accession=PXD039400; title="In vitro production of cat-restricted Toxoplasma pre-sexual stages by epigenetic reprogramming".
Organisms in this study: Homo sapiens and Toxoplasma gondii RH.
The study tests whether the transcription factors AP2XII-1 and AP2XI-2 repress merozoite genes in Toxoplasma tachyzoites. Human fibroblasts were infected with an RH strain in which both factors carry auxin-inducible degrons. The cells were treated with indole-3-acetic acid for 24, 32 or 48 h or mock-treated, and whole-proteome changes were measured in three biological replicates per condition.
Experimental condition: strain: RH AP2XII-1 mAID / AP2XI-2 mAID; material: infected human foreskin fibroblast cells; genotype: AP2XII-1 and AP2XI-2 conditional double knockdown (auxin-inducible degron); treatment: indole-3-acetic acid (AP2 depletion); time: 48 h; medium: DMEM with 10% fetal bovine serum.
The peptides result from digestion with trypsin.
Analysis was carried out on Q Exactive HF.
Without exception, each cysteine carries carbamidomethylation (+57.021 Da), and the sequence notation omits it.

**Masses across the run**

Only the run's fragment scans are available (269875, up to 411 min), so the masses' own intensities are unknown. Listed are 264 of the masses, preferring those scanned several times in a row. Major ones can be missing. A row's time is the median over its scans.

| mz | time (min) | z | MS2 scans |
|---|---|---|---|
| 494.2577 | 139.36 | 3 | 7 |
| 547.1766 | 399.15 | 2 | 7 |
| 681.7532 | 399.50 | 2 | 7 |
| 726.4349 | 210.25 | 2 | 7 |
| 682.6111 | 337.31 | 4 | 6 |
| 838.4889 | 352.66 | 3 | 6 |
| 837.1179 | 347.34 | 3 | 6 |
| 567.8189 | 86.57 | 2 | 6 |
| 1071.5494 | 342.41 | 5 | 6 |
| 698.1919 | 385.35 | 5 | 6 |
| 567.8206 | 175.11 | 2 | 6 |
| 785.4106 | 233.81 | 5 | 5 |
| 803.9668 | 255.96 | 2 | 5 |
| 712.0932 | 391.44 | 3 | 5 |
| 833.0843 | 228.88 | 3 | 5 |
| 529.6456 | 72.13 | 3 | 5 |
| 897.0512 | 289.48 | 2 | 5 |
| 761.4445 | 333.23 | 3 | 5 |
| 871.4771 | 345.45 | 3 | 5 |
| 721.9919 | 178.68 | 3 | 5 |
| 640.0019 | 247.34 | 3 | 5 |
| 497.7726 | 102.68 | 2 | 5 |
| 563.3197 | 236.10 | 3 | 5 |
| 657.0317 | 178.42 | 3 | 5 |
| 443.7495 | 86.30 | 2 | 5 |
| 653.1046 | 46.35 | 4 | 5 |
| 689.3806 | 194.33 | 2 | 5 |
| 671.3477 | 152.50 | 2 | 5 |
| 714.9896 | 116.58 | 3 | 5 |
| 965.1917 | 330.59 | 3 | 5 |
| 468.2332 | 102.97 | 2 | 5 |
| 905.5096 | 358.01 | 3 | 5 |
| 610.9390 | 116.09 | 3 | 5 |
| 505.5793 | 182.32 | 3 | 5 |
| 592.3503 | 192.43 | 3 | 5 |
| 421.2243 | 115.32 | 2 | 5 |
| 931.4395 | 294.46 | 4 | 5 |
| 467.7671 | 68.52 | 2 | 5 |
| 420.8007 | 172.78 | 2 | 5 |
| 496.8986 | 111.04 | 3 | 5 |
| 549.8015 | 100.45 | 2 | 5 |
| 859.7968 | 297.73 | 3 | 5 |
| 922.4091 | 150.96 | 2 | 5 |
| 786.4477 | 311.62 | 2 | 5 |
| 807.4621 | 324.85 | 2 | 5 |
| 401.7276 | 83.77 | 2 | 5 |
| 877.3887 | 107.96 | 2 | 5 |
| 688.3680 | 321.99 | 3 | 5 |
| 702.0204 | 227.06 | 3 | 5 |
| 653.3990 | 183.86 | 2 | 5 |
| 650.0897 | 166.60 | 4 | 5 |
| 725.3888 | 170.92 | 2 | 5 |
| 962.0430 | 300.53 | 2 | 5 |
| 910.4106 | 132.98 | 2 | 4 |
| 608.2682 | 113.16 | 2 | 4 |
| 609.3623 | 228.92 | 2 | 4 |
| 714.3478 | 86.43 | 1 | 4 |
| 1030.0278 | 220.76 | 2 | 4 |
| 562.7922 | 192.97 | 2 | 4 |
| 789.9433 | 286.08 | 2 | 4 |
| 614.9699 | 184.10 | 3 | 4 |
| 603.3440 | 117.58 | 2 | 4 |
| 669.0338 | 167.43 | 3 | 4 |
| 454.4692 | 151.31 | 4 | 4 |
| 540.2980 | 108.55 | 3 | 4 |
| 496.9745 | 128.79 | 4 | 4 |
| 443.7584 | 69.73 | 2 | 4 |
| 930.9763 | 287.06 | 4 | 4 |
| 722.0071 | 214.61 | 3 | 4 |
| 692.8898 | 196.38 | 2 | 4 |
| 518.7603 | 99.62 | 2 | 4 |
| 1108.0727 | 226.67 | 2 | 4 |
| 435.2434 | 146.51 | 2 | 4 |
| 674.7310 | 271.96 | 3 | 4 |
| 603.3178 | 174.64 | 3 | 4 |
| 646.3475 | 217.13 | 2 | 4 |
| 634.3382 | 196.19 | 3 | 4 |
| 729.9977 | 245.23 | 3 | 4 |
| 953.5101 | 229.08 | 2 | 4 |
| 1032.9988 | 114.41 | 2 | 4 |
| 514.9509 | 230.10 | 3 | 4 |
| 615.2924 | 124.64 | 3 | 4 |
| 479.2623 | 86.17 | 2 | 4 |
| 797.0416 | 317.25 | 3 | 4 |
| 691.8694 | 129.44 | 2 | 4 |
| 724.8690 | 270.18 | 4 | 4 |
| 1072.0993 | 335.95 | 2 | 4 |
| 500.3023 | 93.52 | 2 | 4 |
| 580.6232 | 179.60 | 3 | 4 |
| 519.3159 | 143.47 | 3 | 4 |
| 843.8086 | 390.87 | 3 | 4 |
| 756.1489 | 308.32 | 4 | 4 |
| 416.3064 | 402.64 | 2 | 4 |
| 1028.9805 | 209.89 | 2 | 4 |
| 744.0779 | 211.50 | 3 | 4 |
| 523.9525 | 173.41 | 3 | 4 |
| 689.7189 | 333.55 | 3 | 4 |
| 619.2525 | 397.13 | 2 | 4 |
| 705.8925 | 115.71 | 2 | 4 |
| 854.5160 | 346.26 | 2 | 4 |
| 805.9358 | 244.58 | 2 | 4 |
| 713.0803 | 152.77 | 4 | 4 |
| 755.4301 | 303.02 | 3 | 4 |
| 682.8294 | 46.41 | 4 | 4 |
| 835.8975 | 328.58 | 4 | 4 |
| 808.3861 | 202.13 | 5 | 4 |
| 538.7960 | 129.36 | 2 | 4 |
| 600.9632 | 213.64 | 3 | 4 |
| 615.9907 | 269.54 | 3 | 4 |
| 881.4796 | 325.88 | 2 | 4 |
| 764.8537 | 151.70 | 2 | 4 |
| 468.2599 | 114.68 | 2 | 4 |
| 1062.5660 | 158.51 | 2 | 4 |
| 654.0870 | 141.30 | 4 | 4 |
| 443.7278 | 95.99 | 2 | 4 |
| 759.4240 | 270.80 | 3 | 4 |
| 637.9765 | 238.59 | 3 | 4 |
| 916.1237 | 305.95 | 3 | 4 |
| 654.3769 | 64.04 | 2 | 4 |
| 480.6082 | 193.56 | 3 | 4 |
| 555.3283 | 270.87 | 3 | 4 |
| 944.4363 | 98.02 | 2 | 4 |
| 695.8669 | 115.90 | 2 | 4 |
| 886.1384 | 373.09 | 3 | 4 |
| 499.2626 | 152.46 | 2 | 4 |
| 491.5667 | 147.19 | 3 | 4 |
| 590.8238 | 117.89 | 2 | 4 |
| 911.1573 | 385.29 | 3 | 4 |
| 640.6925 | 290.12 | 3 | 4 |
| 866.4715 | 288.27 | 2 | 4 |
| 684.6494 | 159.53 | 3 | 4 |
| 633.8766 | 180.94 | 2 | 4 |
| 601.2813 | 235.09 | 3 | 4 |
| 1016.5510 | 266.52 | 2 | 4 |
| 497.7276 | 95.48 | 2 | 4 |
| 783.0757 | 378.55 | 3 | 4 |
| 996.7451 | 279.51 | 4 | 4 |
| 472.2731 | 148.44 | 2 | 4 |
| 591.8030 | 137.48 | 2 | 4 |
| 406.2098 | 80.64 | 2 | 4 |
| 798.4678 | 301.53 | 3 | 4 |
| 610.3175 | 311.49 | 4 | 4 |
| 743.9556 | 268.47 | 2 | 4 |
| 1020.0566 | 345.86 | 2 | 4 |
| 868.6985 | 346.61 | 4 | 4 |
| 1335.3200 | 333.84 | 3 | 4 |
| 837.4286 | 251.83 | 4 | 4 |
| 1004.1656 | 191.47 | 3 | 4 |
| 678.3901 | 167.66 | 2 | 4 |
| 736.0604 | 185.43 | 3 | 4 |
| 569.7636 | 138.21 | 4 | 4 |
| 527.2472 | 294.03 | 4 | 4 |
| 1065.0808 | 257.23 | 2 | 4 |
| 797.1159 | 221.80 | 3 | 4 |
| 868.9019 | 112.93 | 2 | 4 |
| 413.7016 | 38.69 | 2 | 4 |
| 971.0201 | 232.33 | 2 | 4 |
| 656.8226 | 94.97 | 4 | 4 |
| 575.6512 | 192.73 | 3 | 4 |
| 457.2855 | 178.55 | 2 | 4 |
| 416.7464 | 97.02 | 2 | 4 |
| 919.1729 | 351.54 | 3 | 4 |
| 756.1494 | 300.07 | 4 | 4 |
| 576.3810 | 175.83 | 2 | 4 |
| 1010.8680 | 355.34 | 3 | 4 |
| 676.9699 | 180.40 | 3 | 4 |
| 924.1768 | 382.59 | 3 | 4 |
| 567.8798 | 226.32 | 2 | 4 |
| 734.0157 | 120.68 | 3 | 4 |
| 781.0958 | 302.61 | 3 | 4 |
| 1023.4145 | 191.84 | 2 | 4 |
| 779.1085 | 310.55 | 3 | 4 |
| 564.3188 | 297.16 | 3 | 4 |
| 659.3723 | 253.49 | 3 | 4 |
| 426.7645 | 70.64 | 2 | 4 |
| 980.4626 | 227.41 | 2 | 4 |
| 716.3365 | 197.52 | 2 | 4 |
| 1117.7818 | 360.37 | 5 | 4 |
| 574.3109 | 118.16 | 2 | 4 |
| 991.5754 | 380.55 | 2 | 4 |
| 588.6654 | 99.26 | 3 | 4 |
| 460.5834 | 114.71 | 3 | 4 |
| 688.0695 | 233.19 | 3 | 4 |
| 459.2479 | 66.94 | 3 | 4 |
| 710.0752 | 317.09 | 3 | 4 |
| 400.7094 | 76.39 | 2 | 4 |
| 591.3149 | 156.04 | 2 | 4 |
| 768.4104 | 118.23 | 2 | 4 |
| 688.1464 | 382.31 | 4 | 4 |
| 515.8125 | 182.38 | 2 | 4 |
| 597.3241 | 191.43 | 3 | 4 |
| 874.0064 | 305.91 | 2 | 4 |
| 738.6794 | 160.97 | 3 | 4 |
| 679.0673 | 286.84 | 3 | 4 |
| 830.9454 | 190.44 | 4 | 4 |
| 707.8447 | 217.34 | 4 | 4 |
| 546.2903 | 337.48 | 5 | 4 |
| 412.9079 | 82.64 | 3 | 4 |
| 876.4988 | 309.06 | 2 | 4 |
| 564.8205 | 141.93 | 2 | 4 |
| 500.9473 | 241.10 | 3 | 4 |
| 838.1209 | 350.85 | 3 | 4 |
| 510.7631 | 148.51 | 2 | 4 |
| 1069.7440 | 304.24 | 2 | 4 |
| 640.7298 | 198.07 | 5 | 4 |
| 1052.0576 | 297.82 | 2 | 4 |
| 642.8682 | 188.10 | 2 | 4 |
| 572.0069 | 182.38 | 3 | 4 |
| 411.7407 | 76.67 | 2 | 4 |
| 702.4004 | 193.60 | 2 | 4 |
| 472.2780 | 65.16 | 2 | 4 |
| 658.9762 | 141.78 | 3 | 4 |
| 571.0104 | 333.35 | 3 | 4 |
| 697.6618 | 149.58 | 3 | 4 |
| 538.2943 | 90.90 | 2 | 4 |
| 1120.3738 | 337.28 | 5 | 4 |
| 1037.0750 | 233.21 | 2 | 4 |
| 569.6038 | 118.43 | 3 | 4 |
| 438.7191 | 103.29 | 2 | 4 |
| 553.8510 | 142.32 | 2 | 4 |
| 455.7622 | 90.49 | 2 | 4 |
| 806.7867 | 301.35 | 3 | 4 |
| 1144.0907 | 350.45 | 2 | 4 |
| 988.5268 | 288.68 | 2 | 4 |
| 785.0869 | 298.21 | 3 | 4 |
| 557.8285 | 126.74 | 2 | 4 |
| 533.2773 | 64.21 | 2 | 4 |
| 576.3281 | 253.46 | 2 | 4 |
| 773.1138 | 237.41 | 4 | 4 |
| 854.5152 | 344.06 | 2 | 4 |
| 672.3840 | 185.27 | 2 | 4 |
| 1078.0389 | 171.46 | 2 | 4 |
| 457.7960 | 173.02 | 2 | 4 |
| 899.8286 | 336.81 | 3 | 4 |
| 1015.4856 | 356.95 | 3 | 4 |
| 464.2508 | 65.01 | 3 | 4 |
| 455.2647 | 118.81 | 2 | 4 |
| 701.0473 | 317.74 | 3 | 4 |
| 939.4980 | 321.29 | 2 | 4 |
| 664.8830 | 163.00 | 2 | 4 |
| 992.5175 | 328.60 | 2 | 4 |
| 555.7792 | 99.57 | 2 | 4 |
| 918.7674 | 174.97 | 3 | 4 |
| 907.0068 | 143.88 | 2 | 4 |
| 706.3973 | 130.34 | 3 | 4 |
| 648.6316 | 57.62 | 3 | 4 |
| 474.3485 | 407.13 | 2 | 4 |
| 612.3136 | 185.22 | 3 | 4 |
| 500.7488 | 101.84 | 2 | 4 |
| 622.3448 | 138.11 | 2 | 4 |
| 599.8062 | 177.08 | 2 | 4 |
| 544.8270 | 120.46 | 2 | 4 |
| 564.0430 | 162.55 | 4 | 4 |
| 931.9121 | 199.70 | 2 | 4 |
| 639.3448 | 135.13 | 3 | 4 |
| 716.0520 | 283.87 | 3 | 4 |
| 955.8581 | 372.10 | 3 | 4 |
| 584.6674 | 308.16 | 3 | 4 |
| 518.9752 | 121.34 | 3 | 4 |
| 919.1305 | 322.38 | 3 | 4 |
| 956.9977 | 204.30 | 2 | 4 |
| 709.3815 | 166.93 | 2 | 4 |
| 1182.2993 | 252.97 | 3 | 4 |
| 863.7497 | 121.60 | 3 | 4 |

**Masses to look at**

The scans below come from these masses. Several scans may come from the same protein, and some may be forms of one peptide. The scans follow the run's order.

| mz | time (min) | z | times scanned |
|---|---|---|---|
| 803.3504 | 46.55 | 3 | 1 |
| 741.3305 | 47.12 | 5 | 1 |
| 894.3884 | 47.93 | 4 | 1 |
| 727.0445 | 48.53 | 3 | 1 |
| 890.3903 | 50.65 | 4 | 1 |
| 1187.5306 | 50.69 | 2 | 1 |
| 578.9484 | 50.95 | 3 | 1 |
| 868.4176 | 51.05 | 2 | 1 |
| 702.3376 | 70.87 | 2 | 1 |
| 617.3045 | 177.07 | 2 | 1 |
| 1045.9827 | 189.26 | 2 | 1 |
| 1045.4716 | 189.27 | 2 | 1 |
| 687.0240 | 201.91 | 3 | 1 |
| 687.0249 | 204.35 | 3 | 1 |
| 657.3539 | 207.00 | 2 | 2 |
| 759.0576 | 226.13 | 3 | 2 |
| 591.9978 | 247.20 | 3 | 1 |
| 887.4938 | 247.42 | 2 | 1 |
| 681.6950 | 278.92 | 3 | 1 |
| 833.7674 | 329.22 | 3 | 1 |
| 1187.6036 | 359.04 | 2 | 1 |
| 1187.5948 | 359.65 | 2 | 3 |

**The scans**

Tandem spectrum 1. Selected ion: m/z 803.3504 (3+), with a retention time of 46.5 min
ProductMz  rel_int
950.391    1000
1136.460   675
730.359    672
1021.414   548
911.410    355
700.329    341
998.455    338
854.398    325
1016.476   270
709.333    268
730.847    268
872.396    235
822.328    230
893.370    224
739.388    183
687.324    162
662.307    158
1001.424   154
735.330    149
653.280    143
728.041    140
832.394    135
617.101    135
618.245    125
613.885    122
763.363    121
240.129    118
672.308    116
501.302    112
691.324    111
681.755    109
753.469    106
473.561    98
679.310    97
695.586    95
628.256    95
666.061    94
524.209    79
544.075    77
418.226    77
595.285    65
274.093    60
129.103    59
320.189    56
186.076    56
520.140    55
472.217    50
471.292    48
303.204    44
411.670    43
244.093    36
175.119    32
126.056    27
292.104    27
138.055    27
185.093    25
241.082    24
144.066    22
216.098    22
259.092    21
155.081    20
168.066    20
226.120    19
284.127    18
Ranked matches:
* ETGLGREEGSQQDAGACDEDVGK, 0.90
From: ubiquitinyl hydrolase 1 (BN1205_005710, B6KGP4, Toxoplasma gondii)
What each peak is:
  303.20 y3
  418.23 y4
  662.31 y6
  822.33 y7
  411.67 y7^2+
  893.37 y8
  950.39 y9
  1021.41 y10
  1136.46 y11
  872.40 b8
  1016.48 b10
  129.10 y1-18
  854.40 b8-18
  911.41 b9-18
  998.46 b10-18
  216.10 internal SQ
  241.08 internal EE-18
  244.09 internal QD
  259.09 internal EE
  472.22 internal GREE

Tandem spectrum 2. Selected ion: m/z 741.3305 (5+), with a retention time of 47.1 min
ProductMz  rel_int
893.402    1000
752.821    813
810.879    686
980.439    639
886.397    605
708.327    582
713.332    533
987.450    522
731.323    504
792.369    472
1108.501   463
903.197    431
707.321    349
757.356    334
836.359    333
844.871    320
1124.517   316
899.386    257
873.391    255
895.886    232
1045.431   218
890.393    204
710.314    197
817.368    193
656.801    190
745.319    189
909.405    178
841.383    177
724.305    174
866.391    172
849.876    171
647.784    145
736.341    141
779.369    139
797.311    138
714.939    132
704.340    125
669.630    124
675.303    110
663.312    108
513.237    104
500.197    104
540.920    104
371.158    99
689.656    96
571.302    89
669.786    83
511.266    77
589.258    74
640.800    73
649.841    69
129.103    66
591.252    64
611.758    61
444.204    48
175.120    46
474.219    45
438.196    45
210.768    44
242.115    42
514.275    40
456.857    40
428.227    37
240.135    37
Ranked matches:
* KETDDSNEM(+15.99)RPQGPSTQSDSALSTHTEGEGPQNR, 0.99
From: GDT1 family protein (TGVEG_319550, V5B1Q2, Toxoplasma gondii)
What each peak is:
  175.12 y1
  514.28 y4
  571.30 y5
  757.36 y7
  886.40 y8
  987.45 y9
  1124.52 y10
  656.80 y12^2+
  438.20 y12^3+
  713.33 y13^2+
  792.37 y15^2+
  849.88 y16^2+
  893.40 y17^2+
  474.22 b4
  589.26 b5
  611.76 b10^2+
  724.31 b12^2+
  752.82 b13^2+
  844.87 b15^2+
  647.78 y12-18^2+
  704.34 y13-18^2+
  841.38 y16-17^2+
  240.14 b2-18
  836.36 b15-17^2+
  242.12 internal GPS

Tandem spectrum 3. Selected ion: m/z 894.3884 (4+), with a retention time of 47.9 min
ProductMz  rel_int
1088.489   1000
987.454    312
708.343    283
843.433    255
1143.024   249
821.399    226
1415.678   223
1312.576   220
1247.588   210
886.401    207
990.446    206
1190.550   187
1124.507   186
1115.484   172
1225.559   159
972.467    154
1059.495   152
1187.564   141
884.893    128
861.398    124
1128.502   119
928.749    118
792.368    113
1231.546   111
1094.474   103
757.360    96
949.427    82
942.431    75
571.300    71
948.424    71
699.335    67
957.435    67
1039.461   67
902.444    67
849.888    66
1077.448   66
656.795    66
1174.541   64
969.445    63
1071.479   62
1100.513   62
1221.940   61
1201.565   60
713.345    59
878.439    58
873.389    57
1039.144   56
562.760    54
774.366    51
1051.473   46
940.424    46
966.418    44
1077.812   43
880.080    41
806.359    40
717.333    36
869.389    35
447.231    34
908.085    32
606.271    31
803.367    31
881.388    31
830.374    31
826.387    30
Compared with scan 2, the neutral mass is about 128.09 Da lighter. Recurring here: that scan's y7, y8, y9, y10, y12^2+, y13^2+, y15^2+ and y16^2+.
Ranked matches:
* ETDDSNEM(+15.99)RPQGPSTQSDSALSTHTEGEGPQNR, 0.90
From: GDT1 family protein (TGVEG_319550, V5B1Q2, Toxoplasma gondii)
What each peak is:
  571.30 y5
  757.36 y7
  886.40 y8
  987.45 y9
  1124.51 y10
  562.76 y10^2+
  1225.56 y11
  1312.58 y12
  656.80 y12^2+
  713.35 y13^2+
  792.37 y15^2+
  849.89 y16^2+
  957.44 y18^2+
  1051.47 y20^2+
  1128.50 y22^2+
  928.75 y26^3+
  1115.48 y31^3+
  869.39 y8-17
  969.45 y9-18
  884.89 y17-17^2+
  948.42 y18-18^2+

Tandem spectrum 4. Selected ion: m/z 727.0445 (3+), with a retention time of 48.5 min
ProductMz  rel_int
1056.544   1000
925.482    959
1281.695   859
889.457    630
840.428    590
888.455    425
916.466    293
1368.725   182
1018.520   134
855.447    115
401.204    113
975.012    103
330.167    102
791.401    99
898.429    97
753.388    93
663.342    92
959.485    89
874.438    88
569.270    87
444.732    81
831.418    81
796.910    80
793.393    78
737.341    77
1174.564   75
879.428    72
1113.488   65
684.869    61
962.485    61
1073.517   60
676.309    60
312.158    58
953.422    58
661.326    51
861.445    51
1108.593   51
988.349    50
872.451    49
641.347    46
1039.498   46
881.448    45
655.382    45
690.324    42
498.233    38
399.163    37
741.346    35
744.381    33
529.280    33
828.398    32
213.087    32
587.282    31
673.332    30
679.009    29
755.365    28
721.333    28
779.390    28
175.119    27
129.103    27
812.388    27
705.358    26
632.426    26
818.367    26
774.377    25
Ranked matches:
* (+42.01)-TSVAVSSHSPKPAPQSQSSVR, 0.99
From: Putative transmembrane protein (BN1205_043360, B9Q006, Toxoplasma gondii)
What each peak is:
  175.12 y1
  663.34 y6
  791.40 y7
  888.46 y8
  444.73 y8^2+
  959.49 y9
  1056.54 y10
  1281.70 y12
  641.35 y12^2+
  1368.73 y13
  684.87 y13^2+
  753.39 y14^2+
  796.91 y15^2+
  840.43 y16^2+
  925.48 y18^2+
  975.01 y19^2+
  330.17 b3
  401.20 b4
  898.43 b9
  774.38 y7-17
  831.42 y16-18^2+
  881.45 y17-17^2+
  916.47 y18-18^2+
  213.09 b2-18
  312.16 b3-18
  793.39 b8-18
  399.16 internal SSHS

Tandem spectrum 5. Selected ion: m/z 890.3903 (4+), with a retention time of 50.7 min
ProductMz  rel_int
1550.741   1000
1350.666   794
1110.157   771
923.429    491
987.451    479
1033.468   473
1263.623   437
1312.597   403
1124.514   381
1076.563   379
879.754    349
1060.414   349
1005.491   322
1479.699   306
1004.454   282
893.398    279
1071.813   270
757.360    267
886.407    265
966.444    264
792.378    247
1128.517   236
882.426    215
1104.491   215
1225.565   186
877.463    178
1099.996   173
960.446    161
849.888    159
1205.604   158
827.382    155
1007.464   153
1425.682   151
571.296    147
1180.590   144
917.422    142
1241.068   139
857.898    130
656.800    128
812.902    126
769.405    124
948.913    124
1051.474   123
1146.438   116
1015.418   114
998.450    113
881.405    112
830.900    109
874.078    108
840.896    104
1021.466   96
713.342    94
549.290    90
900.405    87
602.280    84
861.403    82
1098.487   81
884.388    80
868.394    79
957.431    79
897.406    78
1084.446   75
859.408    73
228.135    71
Relative to scan 3, this peptide measures about 15.99 Da lighter. The peaks in common include that scan's y12, y12^2+, y13^2+, y15^2+, y16^2+, y18^2+, y20^2+ and y22^2+. Shifted by that mass, divided by the ion's charge: that scan's y26^3+ to 923.43, y31^3+ to 1110.16.
Ranked matches:
* ETDDSNEMRPQGPSTQSDSALSTHTEGEGPQNR, 0.99
From: GDT1 family protein (TGVEG_319550, V5B1Q2, Toxoplasma gondii)
What each peak is:
  571.30 y5
  757.36 y7
  886.41 y8
  987.45 y9
  1124.51 y10
  1225.57 y11
  1312.60 y12
  656.80 y12^2+
  1425.68 y13
  713.34 y13^2+
  792.38 y15^2+
  849.89 y16^2+
  893.40 y17^2+
  957.43 y18^2+
  1051.47 y20^2+
  1100.00 y21^2+
  1128.52 y22^2+
  1241.07 y24^2+
  879.75 y25^3+
  923.43 y26^3+
  966.44 y27^3+
  1004.45 y28^3+
  1033.47 y29^3+
  1071.81 y30^3+
  1110.16 y31^3+
  868.39 y8-18
  1479.70 y14-17
  840.90 y16-18^2+
  948.91 y18-17^2+
  1060.41 b9-18

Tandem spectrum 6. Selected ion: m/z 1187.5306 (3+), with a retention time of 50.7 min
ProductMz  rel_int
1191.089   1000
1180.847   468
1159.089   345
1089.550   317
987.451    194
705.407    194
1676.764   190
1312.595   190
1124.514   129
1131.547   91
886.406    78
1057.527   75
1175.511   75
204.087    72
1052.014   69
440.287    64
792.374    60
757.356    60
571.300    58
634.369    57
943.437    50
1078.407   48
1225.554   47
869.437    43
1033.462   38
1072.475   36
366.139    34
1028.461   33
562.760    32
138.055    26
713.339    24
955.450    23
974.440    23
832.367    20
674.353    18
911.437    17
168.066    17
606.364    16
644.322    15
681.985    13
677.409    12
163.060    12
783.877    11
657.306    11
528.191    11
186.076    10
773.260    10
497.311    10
Ranked matches:
* ETDDSNEMRPQGPSTQSDSALSTHTEGEGPQNR selected as M+2, 0.85
* something else, 0.15
From: GDT1 family protein (TGVEG_319550, V5B1Q2, Toxoplasma gondii)
What each peak is:
  571.30 y5
  757.36 y7
  886.41 y8
  987.45 y9
  1124.51 y10
  562.76 y10^2+
  1225.55 y11
  1312.60 y12
  713.34 y13^2+
  792.37 y15^2+
  1078.41 b9
  773.26 b7-18
  1180.85 prec-18^3+

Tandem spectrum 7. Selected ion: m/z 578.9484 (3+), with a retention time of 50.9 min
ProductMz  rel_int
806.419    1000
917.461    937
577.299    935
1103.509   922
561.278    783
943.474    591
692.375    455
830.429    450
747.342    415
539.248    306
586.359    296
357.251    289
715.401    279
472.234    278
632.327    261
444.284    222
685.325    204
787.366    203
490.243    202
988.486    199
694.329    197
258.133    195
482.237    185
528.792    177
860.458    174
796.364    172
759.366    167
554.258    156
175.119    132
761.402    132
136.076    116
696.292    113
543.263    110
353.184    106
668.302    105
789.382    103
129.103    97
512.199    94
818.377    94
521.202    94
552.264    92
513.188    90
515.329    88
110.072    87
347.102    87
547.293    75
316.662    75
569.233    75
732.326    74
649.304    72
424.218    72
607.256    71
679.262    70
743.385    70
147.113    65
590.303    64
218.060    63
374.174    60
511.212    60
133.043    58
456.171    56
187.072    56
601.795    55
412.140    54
Ranked matches:
* HAPPSAADASDEAASPLK, 0.99
From: GDT1 family protein (TGVEG_319550, V5B1Q2, Toxoplasma gondii)
What each peak is:
  147.11 y1
  357.25 y3
  444.28 y4
  515.33 y5
  586.36 y6
  715.40 y7
  830.43 y8
  917.46 y9
  988.49 y10
  1103.51 y11
  552.26 y11^2+
  490.24 b5
  561.28 b6
  632.33 b7
  316.66 b7^2+
  747.34 b8
  374.17 b8^2+
  818.38 b9
  129.10 y1-18
  472.23 b5-18
  543.26 b6-18
  187.07 internal AD
  353.18 internal APPS
  424.22 internal PPSAA
  539.25 internal PPSAAD
  110.07 immonium H

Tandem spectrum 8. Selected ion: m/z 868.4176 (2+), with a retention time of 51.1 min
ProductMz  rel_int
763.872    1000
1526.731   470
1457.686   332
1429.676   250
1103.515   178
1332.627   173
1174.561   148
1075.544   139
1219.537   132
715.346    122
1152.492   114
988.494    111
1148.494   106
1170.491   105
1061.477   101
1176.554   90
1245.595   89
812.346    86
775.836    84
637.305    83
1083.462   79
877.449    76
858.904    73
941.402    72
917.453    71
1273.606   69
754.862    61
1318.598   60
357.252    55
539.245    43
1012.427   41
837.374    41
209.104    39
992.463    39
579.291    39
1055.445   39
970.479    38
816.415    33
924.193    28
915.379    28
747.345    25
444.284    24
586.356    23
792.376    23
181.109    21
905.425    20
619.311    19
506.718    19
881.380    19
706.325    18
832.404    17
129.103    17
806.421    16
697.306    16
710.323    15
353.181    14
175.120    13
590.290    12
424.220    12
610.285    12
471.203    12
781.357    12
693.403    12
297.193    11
Ranked matches:
* HAPPSAADASDEAASPLK selected as M+1, 0.98
From: GDT1 family protein (TGVEG_319550, V5B1Q2, Toxoplasma gondii)
What each peak is:
  357.25 y3
  444.28 y4
  586.36 y6
  917.45 y9
  988.49 y10
  1103.52 y11
  1174.56 y12
  1245.60 y13
  1332.63 y14
  1429.68 y15
  715.35 y15^2+
  1526.73 y16
  763.87 y16^2+
  209.10 b2
  747.35 b8
  905.43 b10
  129.10 y1-18
  970.48 y10-18
  754.86 y16-18^2+
  181.11 a2
  858.90 prec-18^2+
  353.18 internal APPS
  424.22 internal PPSAA
  539.25 internal PPSAAD

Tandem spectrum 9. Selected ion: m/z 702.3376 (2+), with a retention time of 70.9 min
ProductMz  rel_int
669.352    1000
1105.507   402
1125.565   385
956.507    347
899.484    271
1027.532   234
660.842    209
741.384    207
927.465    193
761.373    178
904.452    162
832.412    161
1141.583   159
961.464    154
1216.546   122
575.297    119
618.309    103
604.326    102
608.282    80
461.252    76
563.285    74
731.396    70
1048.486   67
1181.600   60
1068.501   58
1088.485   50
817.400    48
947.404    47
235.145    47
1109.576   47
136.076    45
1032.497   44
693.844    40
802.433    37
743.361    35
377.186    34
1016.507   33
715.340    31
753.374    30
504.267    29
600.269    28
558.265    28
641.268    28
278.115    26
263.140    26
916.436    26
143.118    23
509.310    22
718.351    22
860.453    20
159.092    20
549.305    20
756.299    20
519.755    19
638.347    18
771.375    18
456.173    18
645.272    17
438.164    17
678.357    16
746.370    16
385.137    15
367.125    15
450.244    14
Ranked matches:
* AVQGSEAWNWQK, 0.99
From: Putative transmembrane protein (BN1205_043360, B9Q006, Toxoplasma gondii)
What each peak is:
  461.25 y3
  575.30 y4
  761.37 y5
  832.41 y6
  1048.49 y8
  1105.51 y9
  558.27 y4-17
  1088.49 y9-17
  1216.55 y10-17
  608.28 y10-18^2+
  143.12 a2
  159.09 immonium W
Further peaks fit a co-eluting peptide: VYNAGPALNLEDK, charge 2, m/z 702.37; its peaks: b2 263.14, b3 377.19, y4 504.27, y5 618.31, y6 731.40, y7 802.43, y8 899.48, y9 956.51, y11 1141.58

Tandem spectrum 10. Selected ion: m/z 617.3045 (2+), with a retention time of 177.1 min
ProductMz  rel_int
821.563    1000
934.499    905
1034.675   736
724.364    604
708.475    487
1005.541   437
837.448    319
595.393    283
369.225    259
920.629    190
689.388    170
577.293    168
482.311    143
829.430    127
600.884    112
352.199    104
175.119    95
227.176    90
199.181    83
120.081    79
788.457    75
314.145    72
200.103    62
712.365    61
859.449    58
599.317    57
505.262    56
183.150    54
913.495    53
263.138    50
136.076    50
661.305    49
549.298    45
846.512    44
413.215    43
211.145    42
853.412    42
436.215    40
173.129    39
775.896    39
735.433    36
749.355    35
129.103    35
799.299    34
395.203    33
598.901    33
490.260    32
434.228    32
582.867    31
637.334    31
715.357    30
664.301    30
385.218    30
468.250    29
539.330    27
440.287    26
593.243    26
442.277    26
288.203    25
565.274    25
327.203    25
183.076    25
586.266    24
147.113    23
Ranked matches:
* WRNEASSDLR, 0.55
* something else, 0.45
From: Uncharacterized protein (BN1205_039120, V4Z251, Toxoplasma gondii), if the peptide is right
What each peak is:
  175.12 y1
  288.20 y2
  490.26 y4
  577.29 y5
  586.27 b4
  385.22 y3-18
Further peaks fit a co-eluting peptide: AQNVLLLLPPR, charge 2, m/z 617.39; its peaks: b2 200.10, b3 314.15, y3 369.23, b4 413.22, y4 482.31, y5 595.39, y6 708.48, y7 821.56, y8 920.63, y9 1034.68

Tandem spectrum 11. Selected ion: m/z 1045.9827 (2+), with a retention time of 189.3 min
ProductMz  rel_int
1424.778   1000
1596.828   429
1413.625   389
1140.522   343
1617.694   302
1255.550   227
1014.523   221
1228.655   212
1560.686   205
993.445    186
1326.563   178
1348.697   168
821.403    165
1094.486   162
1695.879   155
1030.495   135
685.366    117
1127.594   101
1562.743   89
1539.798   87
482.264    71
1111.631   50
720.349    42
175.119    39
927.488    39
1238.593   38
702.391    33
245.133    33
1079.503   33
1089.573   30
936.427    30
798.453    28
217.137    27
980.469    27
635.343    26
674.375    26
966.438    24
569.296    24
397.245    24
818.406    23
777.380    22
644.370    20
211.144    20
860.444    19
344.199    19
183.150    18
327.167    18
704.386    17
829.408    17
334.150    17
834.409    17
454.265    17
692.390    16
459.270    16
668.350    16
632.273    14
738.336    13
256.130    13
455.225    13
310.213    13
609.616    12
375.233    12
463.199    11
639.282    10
Ranked matches:
* MLVEGFSADFGDTSEELSR selected as M+1, 0.99
From: GDT1 family protein (TGVEG_319550, V5B1Q2, Toxoplasma gondii)
What each peak is:
  175.12 y1
  375.23 y3
  720.35 y6
  821.40 y7
  936.43 y8
  993.45 y9
  1140.52 y10
  1255.55 y11
  1326.56 y12
  1413.63 y13
  1560.69 y14
  1617.69 y15
  245.13 b2
  344.20 b3
  455.23 b4-18
  1079.50 b10-18
  217.14 a2

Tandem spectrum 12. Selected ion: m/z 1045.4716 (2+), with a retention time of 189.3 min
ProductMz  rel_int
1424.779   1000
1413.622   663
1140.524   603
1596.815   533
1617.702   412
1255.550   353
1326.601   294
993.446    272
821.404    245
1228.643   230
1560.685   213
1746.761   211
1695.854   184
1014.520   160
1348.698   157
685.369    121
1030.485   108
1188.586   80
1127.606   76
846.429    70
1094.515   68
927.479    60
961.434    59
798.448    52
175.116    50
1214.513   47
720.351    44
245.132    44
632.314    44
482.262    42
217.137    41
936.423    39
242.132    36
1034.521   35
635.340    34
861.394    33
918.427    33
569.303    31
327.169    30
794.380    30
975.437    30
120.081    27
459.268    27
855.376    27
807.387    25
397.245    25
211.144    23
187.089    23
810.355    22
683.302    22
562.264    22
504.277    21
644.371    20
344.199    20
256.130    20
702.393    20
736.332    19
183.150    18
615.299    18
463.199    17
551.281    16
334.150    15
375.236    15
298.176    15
Ranked matches:
* MLVEGFSADFGDTSEELSR, 0.99
From: GDT1 family protein (TGVEG_319550, V5B1Q2, Toxoplasma gondii)
What each peak is:
  175.12 y1
  375.24 y3
  504.28 y4
  720.35 y6
  821.40 y7
  936.42 y8
  993.45 y9
  1140.52 y10
  1255.55 y11
  1326.60 y12
  1413.62 y13
  1560.69 y14
  1617.70 y15
  1746.76 y16
  245.13 b2
  344.20 b3
  615.30 y5-18
  918.43 y8-18
  975.44 y9-18
  217.14 a2
  120.08 immonium F

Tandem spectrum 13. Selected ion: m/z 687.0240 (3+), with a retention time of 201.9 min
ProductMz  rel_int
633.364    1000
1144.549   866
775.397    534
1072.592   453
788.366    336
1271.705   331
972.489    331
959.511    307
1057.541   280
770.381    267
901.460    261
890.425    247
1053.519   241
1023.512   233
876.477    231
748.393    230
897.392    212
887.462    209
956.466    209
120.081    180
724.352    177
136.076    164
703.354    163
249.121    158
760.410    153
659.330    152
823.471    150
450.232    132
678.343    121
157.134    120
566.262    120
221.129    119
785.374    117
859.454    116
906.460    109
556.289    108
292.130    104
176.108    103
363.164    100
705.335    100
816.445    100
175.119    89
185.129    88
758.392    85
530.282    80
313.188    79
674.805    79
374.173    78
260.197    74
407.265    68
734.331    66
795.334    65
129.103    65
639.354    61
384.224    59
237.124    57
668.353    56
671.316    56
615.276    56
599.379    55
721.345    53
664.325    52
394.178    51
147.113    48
Ranked matches:
* FTYQALAQLM(+15.99)KDPEFLK, 0.99
From: Putative transmembrane protein (BN1205_043360, B9Q006, Toxoplasma gondii)
What each peak is:
  147.11 y1
  260.20 y2
  407.27 y3
  633.36 y5
  748.39 y6
  876.48 y7
  1023.51 y8
  668.35 y11^2+
  760.41 y13^2+
  249.12 b2
  129.10 y1-18
  859.45 y7-17
  1271.71 y11-64
  394.18 b3-18
  705.34 b12-17^2+
  221.13 a2
  313.19 internal QAL
  363.16 internal YQA
  374.17 internal PEF
  384.22 internal QALA
  120.08 immonium F
  136.08 immonium Y

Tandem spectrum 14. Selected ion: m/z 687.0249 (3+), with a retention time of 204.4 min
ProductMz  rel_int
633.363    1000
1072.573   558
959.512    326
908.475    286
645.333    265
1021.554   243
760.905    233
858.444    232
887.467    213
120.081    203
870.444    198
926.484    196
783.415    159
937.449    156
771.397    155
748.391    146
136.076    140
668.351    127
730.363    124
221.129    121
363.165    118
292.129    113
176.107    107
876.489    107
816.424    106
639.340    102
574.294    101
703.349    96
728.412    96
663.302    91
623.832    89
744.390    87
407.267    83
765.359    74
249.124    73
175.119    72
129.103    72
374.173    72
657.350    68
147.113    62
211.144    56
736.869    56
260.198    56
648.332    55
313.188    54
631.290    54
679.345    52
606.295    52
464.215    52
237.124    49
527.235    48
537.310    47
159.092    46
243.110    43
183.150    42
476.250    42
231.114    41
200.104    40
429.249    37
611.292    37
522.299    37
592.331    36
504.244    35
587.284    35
The same precursor as scan 13, but 2 min later. The peaks in common include scan 13's b2, y1, y2, y3, y5, y6, y7 and y11^2+.
Ranked matches:
* FTYQALAQLM(+15.99)KDPEFLK, 0.99
From: Putative transmembrane protein (BN1205_043360, B9Q006, Toxoplasma gondii)
What each peak is:
  147.11 y1
  260.20 y2
  407.27 y3
  633.36 y5
  748.39 y6
  876.49 y7
  668.35 y11^2+
  249.12 b2
  129.10 y1-18
  623.83 y10-18^2+
  231.11 b2-18
  221.13 a2
  313.19 internal QAL
  363.17 internal YQA
  374.17 internal PEF
  464.22 internal TYQA
  476.25 internal YQAL
  120.08 immonium F
  136.08 immonium Y

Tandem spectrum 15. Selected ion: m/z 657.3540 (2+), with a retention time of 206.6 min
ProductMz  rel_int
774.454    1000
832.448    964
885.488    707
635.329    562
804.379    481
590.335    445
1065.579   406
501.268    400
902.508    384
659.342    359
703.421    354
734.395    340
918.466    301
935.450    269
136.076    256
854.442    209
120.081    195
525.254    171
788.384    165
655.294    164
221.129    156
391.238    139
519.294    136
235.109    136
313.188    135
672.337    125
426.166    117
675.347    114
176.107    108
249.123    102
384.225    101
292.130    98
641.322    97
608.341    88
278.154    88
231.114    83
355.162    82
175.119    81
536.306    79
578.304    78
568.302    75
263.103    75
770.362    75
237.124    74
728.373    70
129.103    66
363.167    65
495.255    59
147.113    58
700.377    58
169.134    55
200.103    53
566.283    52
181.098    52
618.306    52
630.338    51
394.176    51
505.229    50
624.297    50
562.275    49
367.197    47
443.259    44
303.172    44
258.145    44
Compared with scan 13, the neutral mass is about 745.36 Da lighter. Recurring here: scan 13's b2 and y1. Moved by the same mass: scan 13's y8 to 278.15 (y2 here).
Ranked matches:
* FTYQALAQLMK, 0.99
From: Putative transmembrane protein (BN1205_043360, B9Q006, Toxoplasma gondii)
What each peak is:
  147.11 y1
  278.15 y2
  391.24 y3
  519.29 y4
  590.34 y5
  703.42 y6
  774.45 y7
  902.51 y8
  1065.58 y9
  249.12 b2
  129.10 y1-18
  885.49 y8-17
  231.11 b2-18
  394.18 b3-18
  221.13 a2
  313.19 internal QAL
  363.17 internal YQA
  384.23 internal QALA
  120.08 immonium F
  136.08 immonium Y

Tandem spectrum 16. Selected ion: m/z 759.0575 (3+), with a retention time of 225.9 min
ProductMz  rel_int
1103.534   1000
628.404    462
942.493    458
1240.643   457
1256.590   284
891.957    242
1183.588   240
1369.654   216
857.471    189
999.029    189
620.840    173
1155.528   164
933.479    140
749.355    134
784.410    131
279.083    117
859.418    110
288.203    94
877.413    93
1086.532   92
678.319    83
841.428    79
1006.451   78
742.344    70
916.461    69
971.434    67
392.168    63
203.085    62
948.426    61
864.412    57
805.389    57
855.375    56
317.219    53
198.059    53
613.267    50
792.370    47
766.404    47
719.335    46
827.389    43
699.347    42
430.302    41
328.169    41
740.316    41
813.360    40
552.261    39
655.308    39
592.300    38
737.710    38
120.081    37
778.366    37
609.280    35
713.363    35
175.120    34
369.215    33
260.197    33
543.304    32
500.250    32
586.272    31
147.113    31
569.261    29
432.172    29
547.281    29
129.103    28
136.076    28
Ranked matches:
* M(+15.99)MITSQDVLHSW(+31.99)AVPTLGLK, 0.20
* MM(+15.99)ITSQDVLHSW(+31.99)AVPTLGLK, 0.15
* something else, 0.65
Localization is not certain.
From: Cytochrome c oxidase subunit 2 (MT-CO2, P00403, Homo sapiens), if the peptide is right
What each peak is, taking the likeliest candidate:
  147.11 y1
  260.20 y2
  317.22 y3
  430.30 y4
  628.40 y6
  620.84 y11^2+
  942.49 y17^2+
  999.03 y18^2+
  279.08 b2
  392.17 b3
  129.10 y1-18
  543.30 y10-18^2+
  328.17 b3-64
  1155.53 b10-17
  369.22 internal AVPT
  432.17 internal TSQD

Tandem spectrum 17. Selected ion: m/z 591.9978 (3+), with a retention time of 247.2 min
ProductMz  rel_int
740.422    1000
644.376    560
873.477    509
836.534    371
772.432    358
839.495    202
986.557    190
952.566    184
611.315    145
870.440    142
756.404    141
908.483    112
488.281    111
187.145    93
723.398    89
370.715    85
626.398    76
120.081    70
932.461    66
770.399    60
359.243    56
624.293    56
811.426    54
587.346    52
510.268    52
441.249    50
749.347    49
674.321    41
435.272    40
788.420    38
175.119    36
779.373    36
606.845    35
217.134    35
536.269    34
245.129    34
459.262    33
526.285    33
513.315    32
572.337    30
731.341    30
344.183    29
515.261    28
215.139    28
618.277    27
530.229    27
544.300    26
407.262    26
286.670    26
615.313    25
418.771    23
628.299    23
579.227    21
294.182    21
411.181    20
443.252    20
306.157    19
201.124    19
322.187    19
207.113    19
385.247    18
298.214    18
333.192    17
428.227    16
Ranked matches:
* TLEVTPFLTQGVEALR, 0.99
From: Putative transmembrane protein (BN1205_043360, B9Q006, Toxoplasma gondii)
What each peak is:
  175.12 y1
  359.24 y3
  488.28 y4
  587.35 y5
  294.18 y5^2+
  644.38 y6
  772.43 y7
  873.48 y8
  986.56 y9
  215.14 b2
  344.18 b3
  443.25 b4
  544.30 b5
  788.42 b7
  606.85 y11-18^2+
  526.29 b5-18
  770.40 b7-18
  187.15 a2
  459.26 internal TPFL
  120.08 immonium F

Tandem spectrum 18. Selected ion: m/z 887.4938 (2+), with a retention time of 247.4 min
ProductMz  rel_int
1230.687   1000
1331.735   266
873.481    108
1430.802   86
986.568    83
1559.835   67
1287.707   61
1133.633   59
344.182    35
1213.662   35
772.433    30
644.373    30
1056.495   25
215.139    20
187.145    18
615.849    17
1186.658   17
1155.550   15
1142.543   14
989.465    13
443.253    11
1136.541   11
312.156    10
Same neutral mass as scan 17, at another charge and at about the same time. The peaks in common include scan 17's b2, b3, b4, y6, y7, y8 and y9.
Ranked matches:
* TLEVTPFLTQGVEALR, 0.99
From: Putative transmembrane protein (BN1205_043360, B9Q006, Toxoplasma gondii)
What each peak is:
  644.37 y6
  772.43 y7
  873.48 y8
  986.57 y9
  1133.63 y10
  1230.69 y11
  615.85 y11^2+
  1331.74 y12
  1430.80 y13
  1559.84 y14
  215.14 b2
  344.18 b3
  443.25 b4
  1213.66 y11-17
  187.15 a2

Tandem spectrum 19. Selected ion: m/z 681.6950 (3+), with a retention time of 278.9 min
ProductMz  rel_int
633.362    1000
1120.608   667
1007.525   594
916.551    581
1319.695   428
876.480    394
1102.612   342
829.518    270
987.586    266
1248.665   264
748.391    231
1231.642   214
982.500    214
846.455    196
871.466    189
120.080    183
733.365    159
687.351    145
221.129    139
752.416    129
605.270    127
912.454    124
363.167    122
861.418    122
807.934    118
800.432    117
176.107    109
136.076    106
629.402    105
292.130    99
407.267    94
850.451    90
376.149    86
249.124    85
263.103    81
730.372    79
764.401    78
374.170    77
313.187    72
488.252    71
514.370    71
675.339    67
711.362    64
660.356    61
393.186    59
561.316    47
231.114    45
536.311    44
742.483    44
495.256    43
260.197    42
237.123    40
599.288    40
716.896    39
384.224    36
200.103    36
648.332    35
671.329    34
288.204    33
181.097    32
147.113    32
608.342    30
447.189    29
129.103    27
Compared with scan 13, this peptide measures about 15.99 Da lighter. The peaks in common include that scan's b2, y1, y2, y3, y5, y6 and y7. Shifted by that mass, divided by the ion's charge: scan 13's y8 to 1007.53, y11^2+ to 660.36, y13^2+ to 752.42.
Ranked matches:
* FTYQALAQLMKDPEFLK, 0.99
From: Putative transmembrane protein (BN1205_043360, B9Q006, Toxoplasma gondii)
What each peak is:
  147.11 y1
  260.20 y2
  407.27 y3
  536.31 y4
  633.36 y5
  748.39 y6
  876.48 y7
  1007.53 y8
  1120.61 y9
  1248.67 y10
  1319.70 y11
  660.36 y11^2+
  716.90 y12^2+
  752.42 y13^2+
  249.12 b2
  129.10 y1-18
  730.37 y6-18
  495.26 y8-18^2+
  1231.64 y10-17
  807.93 y14-17^2+
  231.11 b2-18
  221.13 a2
  200.10 internal QA
  292.13 internal YQ
  313.19 internal QAL
  363.17 internal YQA
  374.17 internal PEF
  384.22 internal QALA
  488.25 internal LMKD
  120.08 immonium F
  136.08 immonium Y

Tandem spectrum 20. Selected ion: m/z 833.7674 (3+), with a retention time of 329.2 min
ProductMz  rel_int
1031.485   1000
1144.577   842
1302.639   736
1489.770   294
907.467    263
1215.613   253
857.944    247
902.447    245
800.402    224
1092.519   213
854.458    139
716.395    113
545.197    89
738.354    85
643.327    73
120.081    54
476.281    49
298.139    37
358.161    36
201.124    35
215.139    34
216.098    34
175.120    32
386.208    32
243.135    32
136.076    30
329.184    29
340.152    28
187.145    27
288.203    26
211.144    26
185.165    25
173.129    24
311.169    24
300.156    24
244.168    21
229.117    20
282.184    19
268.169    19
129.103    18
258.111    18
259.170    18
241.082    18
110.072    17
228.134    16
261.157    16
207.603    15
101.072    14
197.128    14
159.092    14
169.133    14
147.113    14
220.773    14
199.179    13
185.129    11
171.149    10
Ranked matches:
* LSQEEVVLADLSALEAHW(+31.99)STLR, 0.85
* something else, 0.15
From: Microtubule-actin cross-linking factor 1, isoforms 1/2/3/4/5 (MACF1, Q9UPN3, Homo sapiens)
What each peak is:
  175.12 y1
  288.20 y2
  476.28 y4
  902.45 y7
  1031.49 y8
  1144.58 y9
  1215.61 y10
  1302.64 y11
  857.94 y15^2+
  907.47 y16^2+
  201.12 b2
  329.18 b3
  311.17 b3-18
  173.13 a2
  185.13 internal LA
  187.15 internal TL-28
  197.13 internal TL-18
  215.14 internal TL
  216.10 internal SQ
  229.12 internal EV
  243.14 internal LE
  258.11 internal QE
  300.16 internal LAD
  340.15 internal EEV-18
  358.16 internal EEV
  101.07 immonium Q
  110.07 immonium H
  159.09 immonium W

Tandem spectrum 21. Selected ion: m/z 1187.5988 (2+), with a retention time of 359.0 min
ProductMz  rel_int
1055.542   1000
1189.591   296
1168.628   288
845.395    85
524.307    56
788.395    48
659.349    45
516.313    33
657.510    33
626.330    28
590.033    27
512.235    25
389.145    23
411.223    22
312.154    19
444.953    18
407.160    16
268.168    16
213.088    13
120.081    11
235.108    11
Ranked matches:
* DFSGFEPDVVLLPLGYLDYSK, 0.90
From: Transmembrane protein (TGVEG_289960, V4ZJ62, Toxoplasma gondii)
What each peak is:
  512.24 y4
  788.40 y6
  845.40 y7
  1055.54 y9
  1168.63 y10
  407.16 b4
  389.15 b4-18
  235.11 a2
  213.09 internal PD
  268.17 internal PLG
  312.15 internal PDV
  411.22 internal PDVV
  524.31 internal PDVVL
  120.08 immonium F

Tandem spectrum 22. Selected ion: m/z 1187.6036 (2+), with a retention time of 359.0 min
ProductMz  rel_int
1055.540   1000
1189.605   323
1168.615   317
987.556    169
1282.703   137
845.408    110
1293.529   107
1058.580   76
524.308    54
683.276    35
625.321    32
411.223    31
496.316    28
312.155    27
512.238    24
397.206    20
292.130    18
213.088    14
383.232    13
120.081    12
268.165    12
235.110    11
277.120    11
Same precursor as scan 21 and at about the same time. Recurring here: scan 21's y4, y7, y9 and y10.
Ranked matches:
* DFSGFEPDVVLLPLGYLDYSK, 0.90
From: Transmembrane protein (TGVEG_289960, V4ZJ62, Toxoplasma gondii)
What each peak is:
  397.21 y3
  512.24 y4
  625.32 y5
  845.41 y7
  1055.54 y9
  1168.62 y10
  683.28 b6
  235.11 a2
  213.09 internal PD
  268.17 internal PLG
  277.12 internal FE
  292.13 internal FSG
  312.16 internal PDV
  411.22 internal PDVV
  524.31 internal PDVVL
  120.08 immonium F

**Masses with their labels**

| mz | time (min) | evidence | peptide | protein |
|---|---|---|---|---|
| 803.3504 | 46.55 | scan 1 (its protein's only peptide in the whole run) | ETGLGREEGSQQDAGACDEDVGK | ubiquitinyl hydrolase 1 (B6KGP4) (rests on one peptide) |
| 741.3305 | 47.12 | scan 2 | KETDDSNEM(+15.99)RPQGPSTQSDSALSTHTEGEGPQNR | GDT1 family protein (V5B1Q2) |
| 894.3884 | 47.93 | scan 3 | ETDDSNEM(+15.99)RPQGPSTQSDSALSTHTEGEGPQNR | GDT1 family protein (V5B1Q2) |
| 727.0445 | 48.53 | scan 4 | (+42.01)-TSVAVSSHSPKPAPQSQSSVR | Putative transmembrane protein (B9Q006) |
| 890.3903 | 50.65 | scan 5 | ETDDSNEMRPQGPSTQSDSALSTHTEGEGPQNR | GDT1 family protein (V5B1Q2) |
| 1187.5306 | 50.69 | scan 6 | ETDDSNEMRPQGPSTQSDSALSTHTEGEGPQNR selected as M+2 | GDT1 family protein (V5B1Q2) |
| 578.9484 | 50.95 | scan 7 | HAPPSAADASDEAASPLK | GDT1 family protein (V5B1Q2) |
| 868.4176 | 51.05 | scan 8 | HAPPSAADASDEAASPLK selected as M+1 | GDT1 family protein (V5B1Q2) |
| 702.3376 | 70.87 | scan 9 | AVQGSEAWNWQK | Putative transmembrane protein (B9Q006) |
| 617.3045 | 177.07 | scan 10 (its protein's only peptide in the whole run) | WRNEASSDLR (uncertain) | Uncharacterized protein (V4Z251), if the peptide is right (rests on one peptide) |
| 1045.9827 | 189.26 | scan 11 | MLVEGFSADFGDTSEELSR selected as M+1 | GDT1 family protein (V5B1Q2) |
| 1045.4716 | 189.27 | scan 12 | MLVEGFSADFGDTSEELSR | GDT1 family protein (V5B1Q2) |
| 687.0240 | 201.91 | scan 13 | FTYQALAQLM(+15.99)KDPEFLK | Putative transmembrane protein (B9Q006) |
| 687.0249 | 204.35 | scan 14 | FTYQALAQLM(+15.99)KDPEFLK | Putative transmembrane protein (B9Q006) |
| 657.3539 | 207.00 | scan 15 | FTYQALAQLMK | Putative transmembrane protein (B9Q006) |
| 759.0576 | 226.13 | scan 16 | M(+15.99)MITSQDVLHSW(+31.99)AVPTLGLK (only a guess) | MT-CO2, if the peptide is right |
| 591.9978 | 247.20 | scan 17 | TLEVTPFLTQGVEALR | Putative transmembrane protein (B9Q006) |
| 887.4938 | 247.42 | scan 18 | TLEVTPFLTQGVEALR | Putative transmembrane protein (B9Q006) |
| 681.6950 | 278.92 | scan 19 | FTYQALAQLMKDPEFLK | Putative transmembrane protein (B9Q006) |
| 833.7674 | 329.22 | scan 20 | LSQEEVVLADLSALEAHW(+31.99)STLR | MACF1 |
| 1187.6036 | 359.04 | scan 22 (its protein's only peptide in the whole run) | DFSGFEPDVVLLPLGYLDYSK | Transmembrane protein (V4ZJ62) (rests on one peptide) |
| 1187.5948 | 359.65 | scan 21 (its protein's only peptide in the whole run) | DFSGFEPDVVLLPLGYLDYSK | Transmembrane protein (V4ZJ62) (rests on one peptide) |

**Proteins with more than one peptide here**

- Scans 2, 3, 5, 6, 7, 8, 11 and 12: 4 peptides of GDT1 family protein (TGVEG_319550, V5B1Q2, Toxoplasma gondii). These scans cover residues 141-159 and 168-219 of its 343 residues.
- Scans 4, 9, 13, 14, 15, 17, 18 and 19: 5 peptides of Putative transmembrane protein (BN1205_043360, B9Q006, Toxoplasma gondii). These scans cover residues 2-22, 145-160, 236-252 and 258-269 of its 294 residues.